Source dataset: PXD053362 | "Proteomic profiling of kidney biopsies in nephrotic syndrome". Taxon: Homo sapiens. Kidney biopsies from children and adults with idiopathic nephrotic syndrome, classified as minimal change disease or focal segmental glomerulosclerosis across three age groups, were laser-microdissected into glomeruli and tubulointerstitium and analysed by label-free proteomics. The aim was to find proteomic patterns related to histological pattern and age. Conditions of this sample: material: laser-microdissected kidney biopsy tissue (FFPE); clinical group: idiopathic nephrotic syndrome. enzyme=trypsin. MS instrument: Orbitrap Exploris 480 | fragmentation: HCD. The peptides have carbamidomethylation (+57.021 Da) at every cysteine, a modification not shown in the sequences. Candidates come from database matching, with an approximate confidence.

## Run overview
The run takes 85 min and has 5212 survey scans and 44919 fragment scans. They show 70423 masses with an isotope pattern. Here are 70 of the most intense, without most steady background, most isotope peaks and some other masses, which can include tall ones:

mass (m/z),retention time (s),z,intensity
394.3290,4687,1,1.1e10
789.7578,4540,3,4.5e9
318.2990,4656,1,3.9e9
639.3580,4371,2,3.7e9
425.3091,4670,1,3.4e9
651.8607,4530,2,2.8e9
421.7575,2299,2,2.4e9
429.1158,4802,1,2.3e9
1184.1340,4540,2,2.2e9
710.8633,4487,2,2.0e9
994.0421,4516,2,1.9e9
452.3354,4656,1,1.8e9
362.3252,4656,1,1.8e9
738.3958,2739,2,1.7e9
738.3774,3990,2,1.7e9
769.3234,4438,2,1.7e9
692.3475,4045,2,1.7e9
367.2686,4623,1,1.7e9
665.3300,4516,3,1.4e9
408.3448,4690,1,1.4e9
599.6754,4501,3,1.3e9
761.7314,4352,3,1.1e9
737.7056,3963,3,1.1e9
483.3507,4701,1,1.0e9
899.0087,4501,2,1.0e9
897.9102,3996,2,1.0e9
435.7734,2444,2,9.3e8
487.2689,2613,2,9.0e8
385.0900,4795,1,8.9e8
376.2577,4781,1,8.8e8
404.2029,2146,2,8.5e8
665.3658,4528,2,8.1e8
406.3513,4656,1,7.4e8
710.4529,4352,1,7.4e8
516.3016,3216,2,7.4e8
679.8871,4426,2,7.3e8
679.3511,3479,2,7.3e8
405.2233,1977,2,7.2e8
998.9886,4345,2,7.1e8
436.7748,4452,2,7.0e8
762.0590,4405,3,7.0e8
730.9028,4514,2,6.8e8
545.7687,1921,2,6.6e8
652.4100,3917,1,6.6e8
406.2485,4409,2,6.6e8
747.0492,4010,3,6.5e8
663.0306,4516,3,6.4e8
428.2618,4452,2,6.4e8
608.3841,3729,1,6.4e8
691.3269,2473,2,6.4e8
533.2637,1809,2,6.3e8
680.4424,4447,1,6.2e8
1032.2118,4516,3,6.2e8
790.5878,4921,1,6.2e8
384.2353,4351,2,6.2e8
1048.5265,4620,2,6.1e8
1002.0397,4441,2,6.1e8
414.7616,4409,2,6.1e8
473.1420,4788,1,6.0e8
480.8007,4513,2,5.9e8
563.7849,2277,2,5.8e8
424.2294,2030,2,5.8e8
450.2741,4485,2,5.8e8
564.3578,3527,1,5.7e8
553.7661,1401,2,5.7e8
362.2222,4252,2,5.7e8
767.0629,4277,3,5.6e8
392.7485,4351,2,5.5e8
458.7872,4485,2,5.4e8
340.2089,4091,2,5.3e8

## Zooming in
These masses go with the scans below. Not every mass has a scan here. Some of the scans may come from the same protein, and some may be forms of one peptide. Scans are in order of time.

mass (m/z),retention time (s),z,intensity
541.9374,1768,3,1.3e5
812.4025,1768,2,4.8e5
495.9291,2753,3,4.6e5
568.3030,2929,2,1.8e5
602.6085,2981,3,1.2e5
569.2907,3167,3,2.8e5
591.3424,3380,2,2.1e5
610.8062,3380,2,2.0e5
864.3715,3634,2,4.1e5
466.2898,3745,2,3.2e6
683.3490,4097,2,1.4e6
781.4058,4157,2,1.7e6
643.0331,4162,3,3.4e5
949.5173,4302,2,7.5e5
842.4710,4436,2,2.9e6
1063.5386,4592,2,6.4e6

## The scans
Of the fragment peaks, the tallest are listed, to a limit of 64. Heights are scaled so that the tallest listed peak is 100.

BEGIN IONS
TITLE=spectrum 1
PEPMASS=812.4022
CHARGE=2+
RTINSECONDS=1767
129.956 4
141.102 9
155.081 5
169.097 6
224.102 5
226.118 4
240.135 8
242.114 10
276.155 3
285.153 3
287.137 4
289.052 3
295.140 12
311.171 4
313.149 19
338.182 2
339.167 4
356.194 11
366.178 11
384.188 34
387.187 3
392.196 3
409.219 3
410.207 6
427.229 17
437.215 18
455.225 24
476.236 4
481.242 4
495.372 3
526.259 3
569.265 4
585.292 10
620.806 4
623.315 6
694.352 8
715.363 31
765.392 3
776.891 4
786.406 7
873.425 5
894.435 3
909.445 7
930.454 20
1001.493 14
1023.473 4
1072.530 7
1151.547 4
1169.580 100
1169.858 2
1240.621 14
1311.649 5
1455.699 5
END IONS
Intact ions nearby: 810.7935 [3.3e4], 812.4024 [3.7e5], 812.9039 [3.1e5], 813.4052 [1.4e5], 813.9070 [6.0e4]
Labelled peaks:
276.155 y2 +EK
476.236 y4 +AE
715.363 y7 +PAA
786.406 y8 +A
873.425 y9 +S
437.215 y9++
930.454 y10 +G
1001.493 y11 +A
1072.530 y12 +A
1169.580 y13 +P
585.292 y13++
1240.621 y14 +A
620.806 y14++
1311.649 y15 +A
1455.699 y17 +GS
776.891 y18++ +P
169.097 b2 +AP
226.118 b3 +G
313.149 b4 +S
384.188 b5 +A
455.225 b6 +A
623.315 b8 +PA
694.352 b9 +A
909.445 b12 +GSA
387.187 y3-H2O
295.140 b4-H2O
366.178 b5-H2O
141.102 a2
285.153 a4
356.194 a5
427.229 a6
155.081 internal PG
224.102 internal PGS-H2O
240.135 internal AAP
242.114 internal PGS
287.137 internal GSAA
311.171 internal AAPA
481.242 internal PGSAAP
Potential peptides:
#1 APGSAAPAAGSAPAAAEEK, probability 99%
Protein: Large ribosomal subunit protein P2 (RPLP2, P05387)

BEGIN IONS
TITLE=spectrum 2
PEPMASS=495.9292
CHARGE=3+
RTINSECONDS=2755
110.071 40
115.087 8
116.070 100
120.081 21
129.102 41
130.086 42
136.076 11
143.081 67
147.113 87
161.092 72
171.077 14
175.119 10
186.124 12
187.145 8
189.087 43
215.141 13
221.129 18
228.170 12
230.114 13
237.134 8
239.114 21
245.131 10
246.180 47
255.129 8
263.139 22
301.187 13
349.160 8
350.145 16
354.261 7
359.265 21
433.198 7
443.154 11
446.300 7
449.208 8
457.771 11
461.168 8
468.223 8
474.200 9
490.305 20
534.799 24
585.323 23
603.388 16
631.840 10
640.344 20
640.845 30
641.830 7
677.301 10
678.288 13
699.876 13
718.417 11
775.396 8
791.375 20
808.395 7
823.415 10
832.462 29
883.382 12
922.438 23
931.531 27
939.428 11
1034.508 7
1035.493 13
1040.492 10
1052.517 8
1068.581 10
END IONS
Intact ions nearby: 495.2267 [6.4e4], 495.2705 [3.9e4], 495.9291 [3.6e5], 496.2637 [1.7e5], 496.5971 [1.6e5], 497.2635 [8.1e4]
Labelled peaks:
147.113 y1 +K
246.180 y2 +V
359.265 y3 +L
490.305 y4 +M
603.388 y5 +L
718.417 y6 +D
832.462 y7 +N
931.531 y8 +V
1068.581 y9 +H
534.799 y9++
585.323 y10++ +T
699.876 y12++ +TQ
189.087 b2 +ST
883.382 b8
129.102 y1-H2O
130.086 y1-NH3
228.170 y2-H2O
640.344 y11-H2O++
640.845 y11-NH3++
171.077 b2-H2O
433.198 b8-H2O++
161.092 a2
230.114 internal TQ
237.134 internal HV
239.114 internal TH
245.131 internal LM
468.223 internal TQTH
474.200 internal NDLM
110.071 immonium H
Potential peptides:
#1 STQTHVNDLMLVK, probability 99%
Protein: Kallikrein-7 (KLK7, P49862)

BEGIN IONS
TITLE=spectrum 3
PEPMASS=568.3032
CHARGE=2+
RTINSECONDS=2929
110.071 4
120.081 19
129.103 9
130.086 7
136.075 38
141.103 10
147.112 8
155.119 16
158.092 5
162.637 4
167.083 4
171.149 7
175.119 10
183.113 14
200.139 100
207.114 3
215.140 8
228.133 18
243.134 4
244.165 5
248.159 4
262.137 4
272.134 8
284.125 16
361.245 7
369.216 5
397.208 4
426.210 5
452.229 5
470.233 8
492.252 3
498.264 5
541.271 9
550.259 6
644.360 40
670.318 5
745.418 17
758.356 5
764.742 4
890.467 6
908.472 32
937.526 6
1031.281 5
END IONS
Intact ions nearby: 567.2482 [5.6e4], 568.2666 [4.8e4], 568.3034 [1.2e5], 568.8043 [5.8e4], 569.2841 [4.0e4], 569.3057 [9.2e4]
Labelled peaks:
147.112 y1 +K
248.159 y2 +T
361.245 y3 +L
644.360 y6 +PAD
745.418 y7 +T
908.472 y8 +Y
228.133 b2 +NI
492.252 b4 +YT
129.103 y1-H2O
130.086 y1-NH3
890.467 y8-H2O
200.139 a2
215.140 internal LT
284.125 internal PAD
397.208 internal PADL
136.075 immonium Y
Potential peptides:
#1 NIYTPADLTK, probability 99%
Protein: Liver carboxylesterase 1 (CES1, P23141) (or a close relative)

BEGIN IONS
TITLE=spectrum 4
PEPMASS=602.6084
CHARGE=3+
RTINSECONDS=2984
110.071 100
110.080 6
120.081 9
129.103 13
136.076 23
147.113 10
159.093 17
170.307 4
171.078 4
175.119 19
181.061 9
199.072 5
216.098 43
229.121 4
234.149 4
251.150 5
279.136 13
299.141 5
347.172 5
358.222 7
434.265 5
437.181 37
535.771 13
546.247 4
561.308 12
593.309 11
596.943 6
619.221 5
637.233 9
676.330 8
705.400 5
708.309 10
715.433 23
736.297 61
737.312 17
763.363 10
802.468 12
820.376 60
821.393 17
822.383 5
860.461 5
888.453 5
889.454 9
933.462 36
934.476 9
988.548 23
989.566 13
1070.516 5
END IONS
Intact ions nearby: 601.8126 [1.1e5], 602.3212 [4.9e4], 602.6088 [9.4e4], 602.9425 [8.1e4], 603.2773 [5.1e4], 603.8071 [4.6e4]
Labelled peaks:
175.119 y1 +R
347.172 y3 +GD
561.308 y5 +TL
676.330 y6 +D
763.363 y7 +S
820.376 y8 +G
933.462 y9 +L
1070.516 y10 +H
535.771 y10++
637.233 b5
736.297 b6 +V
437.181 b7++ +H
821.393 y15-NH3++
619.221 b5-H2O
708.309 a6
596.943 p-NH3+++
251.150 internal HL
110.071 immonium H
136.076 immonium Y
Potential peptides:
#1 M(+15.99)NEYT(-18.01)VHLGSDTLGDR, probability 45%
#2 M(+15.99)NE(-18.01)YTVHLGSDTLGDR, probability 40%
The site of the modification is ambiguous.
Protein: Kallikrein-7 (KLK7, P49862)

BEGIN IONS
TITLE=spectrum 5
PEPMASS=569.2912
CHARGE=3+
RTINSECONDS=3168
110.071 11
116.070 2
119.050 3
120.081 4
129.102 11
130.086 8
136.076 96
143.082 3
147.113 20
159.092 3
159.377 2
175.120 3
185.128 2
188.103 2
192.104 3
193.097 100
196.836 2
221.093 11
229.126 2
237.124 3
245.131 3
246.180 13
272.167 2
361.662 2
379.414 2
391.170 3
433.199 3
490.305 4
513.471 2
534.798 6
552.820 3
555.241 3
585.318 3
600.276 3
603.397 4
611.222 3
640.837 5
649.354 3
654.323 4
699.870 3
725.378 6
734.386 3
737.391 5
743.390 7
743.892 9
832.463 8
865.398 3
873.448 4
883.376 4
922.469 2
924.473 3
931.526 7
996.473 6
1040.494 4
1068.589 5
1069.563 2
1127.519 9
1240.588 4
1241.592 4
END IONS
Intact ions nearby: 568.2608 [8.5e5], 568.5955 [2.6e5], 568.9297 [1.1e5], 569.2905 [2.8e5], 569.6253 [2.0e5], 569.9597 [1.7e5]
Against scan 2, the neutral mass is about 220.09 Da heavier. The peaks in common include scan 2's y4, y5, y7, y8, y9, y9++, y10++ and y12++.
Labelled peaks:
147.113 y1 +K
246.180 y2 +V
490.305 y4 +ML
603.397 y5 +L
832.463 y7 +ND
931.526 y8 +V
1068.589 y9 +H
534.798 y9++
585.318 y10++ +T
649.354 y11++ +Q
699.870 y12++ +T
743.390 y13++ +S
221.093 b2 +GY
129.102 y1-H2O
130.086 y1-NH3
640.837 y11-NH3++
734.386 y13-H2O++
600.276 b11-NH3++
193.097 a2
245.131 internal LM
110.071 immonium H
136.076 immonium Y
743.892 y13++ M+1
Potential peptides:
#1 GYSTQTHVNDLMLVK, probability 99%
Protein: Kallikrein-7 (KLK7, P49862)

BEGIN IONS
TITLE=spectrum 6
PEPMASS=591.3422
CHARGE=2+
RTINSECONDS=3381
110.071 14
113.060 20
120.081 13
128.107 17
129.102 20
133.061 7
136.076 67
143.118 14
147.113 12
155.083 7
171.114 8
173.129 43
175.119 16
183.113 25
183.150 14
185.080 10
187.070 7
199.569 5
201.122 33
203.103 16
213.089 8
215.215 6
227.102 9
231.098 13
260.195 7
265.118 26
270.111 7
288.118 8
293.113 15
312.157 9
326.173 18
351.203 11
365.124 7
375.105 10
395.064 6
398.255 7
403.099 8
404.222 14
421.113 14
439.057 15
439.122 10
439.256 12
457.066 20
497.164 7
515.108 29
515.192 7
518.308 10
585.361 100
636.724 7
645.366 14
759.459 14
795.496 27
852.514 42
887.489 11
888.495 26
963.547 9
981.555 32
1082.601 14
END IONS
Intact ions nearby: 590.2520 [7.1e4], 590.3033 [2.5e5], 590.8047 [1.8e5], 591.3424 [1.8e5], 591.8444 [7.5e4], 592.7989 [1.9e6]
Labelled peaks:
147.113 y1 +K
260.195 y2 +L
585.361 y5 +PEV
795.496 y7 +PI
398.255 y7++
852.514 y8 +G
981.555 y9 +E
1082.601 y10 +T
201.122 b2 +VT
129.102 y1-H2O
963.547 y9-H2O
183.113 b2-H2O
312.157 b3-H2O
173.129 a2
288.118 internal TEG
439.256 internal IPEV
Potential peptides:
#1 VTEGPIPEVLK, probability 99%
Protein: Cathepsin D (CTSD, P07339)

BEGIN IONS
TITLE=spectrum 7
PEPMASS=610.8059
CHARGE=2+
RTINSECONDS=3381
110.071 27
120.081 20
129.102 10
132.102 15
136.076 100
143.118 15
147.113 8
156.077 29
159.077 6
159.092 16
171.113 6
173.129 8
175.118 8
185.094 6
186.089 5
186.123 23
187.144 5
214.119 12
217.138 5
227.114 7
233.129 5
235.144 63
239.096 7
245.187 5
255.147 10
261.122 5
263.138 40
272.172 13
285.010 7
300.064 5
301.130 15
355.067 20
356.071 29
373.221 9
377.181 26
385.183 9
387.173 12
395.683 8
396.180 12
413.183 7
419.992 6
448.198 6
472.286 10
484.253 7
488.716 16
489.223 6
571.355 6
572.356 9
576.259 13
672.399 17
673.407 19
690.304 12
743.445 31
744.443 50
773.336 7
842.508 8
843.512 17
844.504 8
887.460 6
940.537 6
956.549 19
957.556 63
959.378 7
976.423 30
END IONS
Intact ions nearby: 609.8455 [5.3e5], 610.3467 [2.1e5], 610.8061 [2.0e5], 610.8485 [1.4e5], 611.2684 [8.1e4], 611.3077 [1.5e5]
Labelled peaks:
132.102 y1 +I
245.187 y2 +L
301.130 b2 +HY
448.198 b3 +F
576.259 b4 +Q
690.304 b5 +N
396.180 b6++ +T
976.423 b8 +QG
488.716 b8++
773.336 b6-H2O
387.173 b6-H2O++
110.071 immonium H
120.081 immonium F
136.076 immonium Y
Potential peptides:
#1 HYFQNTQGLI, probability 99%
Protein: ADP-ribosylation factor 1 (ARF1, P84077) (or a close relative)

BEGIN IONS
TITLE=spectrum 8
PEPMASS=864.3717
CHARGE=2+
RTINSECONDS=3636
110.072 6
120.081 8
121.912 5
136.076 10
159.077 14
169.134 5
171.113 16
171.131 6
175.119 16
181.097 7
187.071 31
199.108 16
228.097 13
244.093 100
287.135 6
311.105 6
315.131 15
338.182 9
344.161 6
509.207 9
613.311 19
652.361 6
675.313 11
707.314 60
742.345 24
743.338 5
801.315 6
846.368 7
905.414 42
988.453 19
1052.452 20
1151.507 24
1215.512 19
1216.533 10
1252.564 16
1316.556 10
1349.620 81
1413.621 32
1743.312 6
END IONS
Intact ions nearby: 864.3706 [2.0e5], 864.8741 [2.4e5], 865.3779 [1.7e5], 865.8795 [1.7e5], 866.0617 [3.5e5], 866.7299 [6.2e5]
Labelled peaks:
175.119 y1 +R
338.182 y2 +Y
613.311 y4 +FQ
742.345 y5 +E
905.414 y6 +Y
1052.452 y7 +M(+15.99)
1215.512 y8 +Y
1316.556 y9 +T
1413.621 y10 +P
707.314 y10++
187.071 b2 +DA
244.093 b3 +G
315.131 b4 +A
988.453 y7-CH4SO
1252.564 y9-CH4SO
1349.620 y10-CH4SO
675.313 y10-CH4SO++
159.077 a2
287.135 a4
171.113 internal PT-CO
181.097 internal PT-H2O
199.108 internal PT
311.105 internal YM(+15.99)
509.207 internal PTYM(+15.99)
801.315 internal PTYM(+15.99)YE
120.081 immonium F
136.076 immonium Y
Potential peptides:
#1 DAGAPTYM(+15.99)YEFQYR, probability 99%
Protein: Liver carboxylesterase 1 (CES1, P23141)

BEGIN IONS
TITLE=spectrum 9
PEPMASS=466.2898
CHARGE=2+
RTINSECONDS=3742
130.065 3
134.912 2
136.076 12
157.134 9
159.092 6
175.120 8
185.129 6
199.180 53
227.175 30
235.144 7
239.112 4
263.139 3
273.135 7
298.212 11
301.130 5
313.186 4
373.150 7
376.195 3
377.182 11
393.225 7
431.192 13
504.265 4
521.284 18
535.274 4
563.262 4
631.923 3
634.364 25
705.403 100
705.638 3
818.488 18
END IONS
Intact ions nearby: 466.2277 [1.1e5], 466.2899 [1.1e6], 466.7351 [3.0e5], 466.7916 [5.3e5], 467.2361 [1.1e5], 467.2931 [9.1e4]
Labelled peaks:
175.120 y1 +R
393.225 y3 +FA
521.284 y4 +Q
634.364 y5 +L
705.403 y6 +A
818.488 y7 +L
227.175 b2 +LL
298.212 b3 +A
376.195 y3-NH3
199.180 a2
157.134 internal LA-CO
185.129 internal LA
313.186 internal ALQ
Potential peptides:
#1 LLALQFAR, probability 99%
Protein: Epidermal retinol dehydrogenase 2 (SDR16C5, Q8N3Y7)

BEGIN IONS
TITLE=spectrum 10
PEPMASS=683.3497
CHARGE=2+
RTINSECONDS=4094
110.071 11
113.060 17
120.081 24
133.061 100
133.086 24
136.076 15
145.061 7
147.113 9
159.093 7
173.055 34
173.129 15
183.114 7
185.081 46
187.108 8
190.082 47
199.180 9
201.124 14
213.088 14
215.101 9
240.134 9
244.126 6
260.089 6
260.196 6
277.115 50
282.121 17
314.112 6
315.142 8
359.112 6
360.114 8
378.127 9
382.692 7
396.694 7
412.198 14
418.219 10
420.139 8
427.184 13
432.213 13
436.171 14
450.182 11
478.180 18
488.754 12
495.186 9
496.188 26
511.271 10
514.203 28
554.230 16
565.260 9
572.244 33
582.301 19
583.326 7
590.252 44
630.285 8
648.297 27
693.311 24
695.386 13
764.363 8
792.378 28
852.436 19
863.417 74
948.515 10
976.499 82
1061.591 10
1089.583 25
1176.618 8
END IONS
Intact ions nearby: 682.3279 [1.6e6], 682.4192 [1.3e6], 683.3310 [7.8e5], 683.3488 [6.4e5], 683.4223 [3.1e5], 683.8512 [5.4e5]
Labelled peaks:
133.061 y1 +N
190.082 y2 +G
277.115 y3 +S
145.061 b2 +GS
282.121 b3 +H
565.260 b5 +PW
693.311 b6 +Q
792.378 b7 +V
396.694 b7++
863.417 b8 +A
432.213 b8++
976.499 b9 +L
488.754 b9++
1089.583 b10 +L
1176.618 b11 +S
173.055 y2-NH3
260.089 y3-NH3
1061.591 a10
173.129 internal LS-CO
183.114 internal LS-H2O
201.124 internal LS
412.198 internal PWQ
511.271 internal PWQV
582.301 internal PWQVA
695.386 internal PWQVAL
110.071 immonium H
159.093 immonium W
Potential peptides:
#1 GSHPWQVALLSGN, probability 99%
Protein: Kallikrein-7 (KLK7, P49862)

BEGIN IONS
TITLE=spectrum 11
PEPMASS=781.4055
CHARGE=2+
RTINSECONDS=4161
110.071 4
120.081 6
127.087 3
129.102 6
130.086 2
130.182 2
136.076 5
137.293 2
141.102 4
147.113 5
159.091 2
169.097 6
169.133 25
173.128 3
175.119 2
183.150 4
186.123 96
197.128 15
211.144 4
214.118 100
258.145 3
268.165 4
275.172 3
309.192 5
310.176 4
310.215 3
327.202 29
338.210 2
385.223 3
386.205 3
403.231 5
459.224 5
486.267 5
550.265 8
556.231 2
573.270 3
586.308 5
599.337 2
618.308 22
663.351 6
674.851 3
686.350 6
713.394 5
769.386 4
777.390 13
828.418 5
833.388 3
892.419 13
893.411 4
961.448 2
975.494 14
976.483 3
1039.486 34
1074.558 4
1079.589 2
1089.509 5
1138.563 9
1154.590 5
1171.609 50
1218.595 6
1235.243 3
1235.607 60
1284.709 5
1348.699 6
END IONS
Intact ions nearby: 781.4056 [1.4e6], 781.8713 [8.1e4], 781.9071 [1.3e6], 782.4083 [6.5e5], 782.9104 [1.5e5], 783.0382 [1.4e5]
Labelled peaks:
147.113 y1 +K
275.172 y2 +Q
403.231 y3 +Q
550.265 y4 +M(+15.99)
663.351 y5 +L
777.390 y6 +N
892.419 y7 +D
1039.486 y8 +F
1138.563 y9 +V
1235.607 y10 +P
618.308 y10++
1348.699 y11 +L
674.851 y11++
214.118 b2 +NV
327.202 b3 +L
129.102 y1-H2O
130.086 y1-NH3
258.145 y2-NH3
385.223 y3-H2O
386.205 y3-NH3
486.267 y4-CH4SO
713.394 y6-CH4SO
828.418 y7-CH4SO
975.494 y8-CH4SO
1074.558 y9-CH4SO
1171.609 y10-CH4SO
1218.595 y10-NH3
586.308 y10-CH4SO++
309.192 b3-H2O
310.176 b3-NH3
186.123 a2
169.133 internal PV-CO
183.150 internal LP-CO
197.128 internal PV
211.144 internal LP
310.215 internal VLP
459.224 internal PVFD
573.270 internal PVFDN
686.350 internal PVFDNL
120.081 immonium F
Potential peptides:
#1 NVLPVFDNLM(+15.99)QQK, probability 99%
Protein: Cathepsin D (CTSD, P07339)

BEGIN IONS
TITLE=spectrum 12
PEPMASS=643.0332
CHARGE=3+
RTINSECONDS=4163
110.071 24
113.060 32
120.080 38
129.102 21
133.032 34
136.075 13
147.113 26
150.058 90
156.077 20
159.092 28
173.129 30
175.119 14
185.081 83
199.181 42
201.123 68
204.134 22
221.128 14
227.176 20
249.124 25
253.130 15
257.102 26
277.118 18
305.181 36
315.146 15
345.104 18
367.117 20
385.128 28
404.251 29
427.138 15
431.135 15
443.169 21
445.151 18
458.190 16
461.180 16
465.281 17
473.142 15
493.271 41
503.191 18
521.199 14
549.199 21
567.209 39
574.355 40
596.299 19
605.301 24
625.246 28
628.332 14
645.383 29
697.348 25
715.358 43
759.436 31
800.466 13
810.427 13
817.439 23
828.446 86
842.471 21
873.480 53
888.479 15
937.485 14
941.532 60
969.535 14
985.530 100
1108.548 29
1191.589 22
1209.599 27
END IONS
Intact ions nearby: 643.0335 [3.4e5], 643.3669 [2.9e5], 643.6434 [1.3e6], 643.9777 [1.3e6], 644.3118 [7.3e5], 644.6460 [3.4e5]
Labelled peaks:
147.113 y1 +K
204.134 y2 +G
305.181 y3 +T
404.251 y4 +V
574.355 y6 +GI
759.436 y8 +NA
873.480 y9 +N
628.332 b6
715.358 b7 +S
828.446 b8 +I
941.532 b9 +L
129.102 y1-H2O
969.535 y10-NH3
697.348 b7-H2O
810.427 b8-H2O
Potential peptides:
#1 KEVGDVSILINNAGIVTGK, probability 99%
Protein: Epidermal retinol dehydrogenase 2 (SDR16C5, Q8N3Y7)

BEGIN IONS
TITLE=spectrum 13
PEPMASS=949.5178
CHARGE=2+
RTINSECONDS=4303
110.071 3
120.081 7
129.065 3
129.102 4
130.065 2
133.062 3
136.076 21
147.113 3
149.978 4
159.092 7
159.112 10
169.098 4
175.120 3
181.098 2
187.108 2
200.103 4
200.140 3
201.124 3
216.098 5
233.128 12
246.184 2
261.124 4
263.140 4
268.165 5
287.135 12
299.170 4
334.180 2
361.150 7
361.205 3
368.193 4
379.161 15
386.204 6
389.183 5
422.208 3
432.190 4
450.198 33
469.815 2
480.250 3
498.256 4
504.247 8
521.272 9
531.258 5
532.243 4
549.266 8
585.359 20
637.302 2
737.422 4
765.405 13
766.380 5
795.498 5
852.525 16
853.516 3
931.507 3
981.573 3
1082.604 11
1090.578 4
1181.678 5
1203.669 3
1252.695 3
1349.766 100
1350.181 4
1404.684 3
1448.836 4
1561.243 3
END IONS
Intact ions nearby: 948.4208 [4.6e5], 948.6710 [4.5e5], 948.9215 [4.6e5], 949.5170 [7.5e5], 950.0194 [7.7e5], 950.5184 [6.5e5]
Relative to scan 6, this peptide measures about 716.35 Da heavier. Recurring here: that scan's y1, y5, y7, y8 and y10.
Labelled peaks:
147.113 y1 +K
585.359 y5
795.498 y7 +PI
852.525 y8 +G
1082.604 y10 +TE
1181.678 y11 +V
1349.766 y13 +PA
1448.836 y14 +V
379.161 b3 +YSQ
450.198 b4 +A
549.266 b5 +V
129.102 y1-H2O
361.150 b3-H2O
432.190 b4-H2O
531.258 b5-H2O
532.243 b5-NH3
521.272 a5
169.098 internal PA
200.103 internal QA
201.124 internal VT
216.098 internal SQ
268.165 internal AVP
287.135 internal SQA
299.170 internal QAV
386.204 internal SQAV
498.256 internal PAVTE
136.076 immonium Y
Potential peptides:
#1 YSQAVPAVTEGPIPEVLK, probability 99%
Protein: Cathepsin D (CTSD, P07339)

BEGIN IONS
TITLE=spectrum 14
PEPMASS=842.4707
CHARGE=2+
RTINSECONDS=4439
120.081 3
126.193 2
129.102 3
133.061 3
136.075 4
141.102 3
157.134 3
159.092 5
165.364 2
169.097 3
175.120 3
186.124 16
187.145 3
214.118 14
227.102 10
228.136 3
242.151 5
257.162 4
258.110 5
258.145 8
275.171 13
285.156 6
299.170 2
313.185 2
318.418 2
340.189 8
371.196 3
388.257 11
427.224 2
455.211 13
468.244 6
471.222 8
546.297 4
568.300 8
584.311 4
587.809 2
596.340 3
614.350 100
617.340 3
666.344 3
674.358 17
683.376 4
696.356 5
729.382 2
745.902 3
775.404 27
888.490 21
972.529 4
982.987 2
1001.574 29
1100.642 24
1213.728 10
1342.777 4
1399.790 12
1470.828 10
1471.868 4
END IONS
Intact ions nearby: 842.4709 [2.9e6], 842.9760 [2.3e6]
Labelled peaks:
175.120 y1 +R
546.297 y6
617.340 y7 +A
674.358 y8 +G
775.404 y9 +T
888.490 y10 +I
1001.574 y11 +L
1100.642 y12 +V
1213.728 y13 +I
1342.777 y14 +E
1399.790 y15 +G
1470.828 y16 +A
214.118 b2 +NV
285.156 b3 +A
471.222 b5 +GE
584.311 b6 +I
683.376 b7 +V
666.344 b7-NH3
186.124 a2
257.162 a3
228.136 internal VAG
258.110 internal AGE
258.145 internal SGL
371.196 internal AGEI
Potential peptides:
#1 NVAGEIVLITGAGSGLGR, probability 99%
Protein: Epidermal retinol dehydrogenase 2 (SDR16C5, Q8N3Y7)

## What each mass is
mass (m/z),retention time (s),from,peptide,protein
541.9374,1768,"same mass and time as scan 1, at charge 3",APGSAAPAAGSAPAAAEEK,RPLP2
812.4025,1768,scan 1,APGSAAPAAGSAPAAAEEK,RPLP2
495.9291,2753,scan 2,STQTHVNDLMLVK,KLK7
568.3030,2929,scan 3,NIYTPADLTK,CES1 (or a close relative)
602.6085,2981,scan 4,M(+15.99)NEYT(-18.01)VHLGSDTLGDR (site uncertain),KLK7
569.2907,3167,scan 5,GYSTQTHVNDLMLVK,KLK7
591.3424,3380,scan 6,VTEGPIPEVLK,CTSD
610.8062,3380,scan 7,HYFQNTQGLI,ARF1 (or a close relative)
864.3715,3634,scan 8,DAGAPTYM(+15.99)YEFQYR,CES1
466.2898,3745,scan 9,LLALQFAR,SDR16C5
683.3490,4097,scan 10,GSHPWQVALLSGN,KLK7
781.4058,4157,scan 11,NVLPVFDNLM(+15.99)QQK,CTSD
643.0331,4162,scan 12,KEVGDVSILINNAGIVTGK,SDR16C5
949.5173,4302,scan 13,YSQAVPAVTEGPIPEVLK,CTSD
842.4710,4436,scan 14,NVAGEIVLITGAGSGLGR,SDR16C5
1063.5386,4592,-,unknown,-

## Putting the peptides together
- Scans 2, 4, 5 and 10: 4 peptides of Kallikrein-7 (KLK7, P49862). These scans cover residues 39-51, 73-88 and 103-117 of its 253 residues.
- Scans 3 and 8: 2 peptides of Liver carboxylesterase 1 (CES1, P23141). These scans cover residues 120-129 and 439-452 of its 567 residues. 1 of the peptides could also come from a close relative.
- Scans 6, 11 and 13: 3 peptides of Cathepsin D (CTSD, P07339). These scans cover residues 55-72 and 210-222 of its 412 residues.
- Scans 9, 12 and 14: 3 peptides of Epidermal retinol dehydrogenase 2 (SDR16C5, Q8N3Y7). These scans cover residues 37-62 and 114-132 of its 309 residues.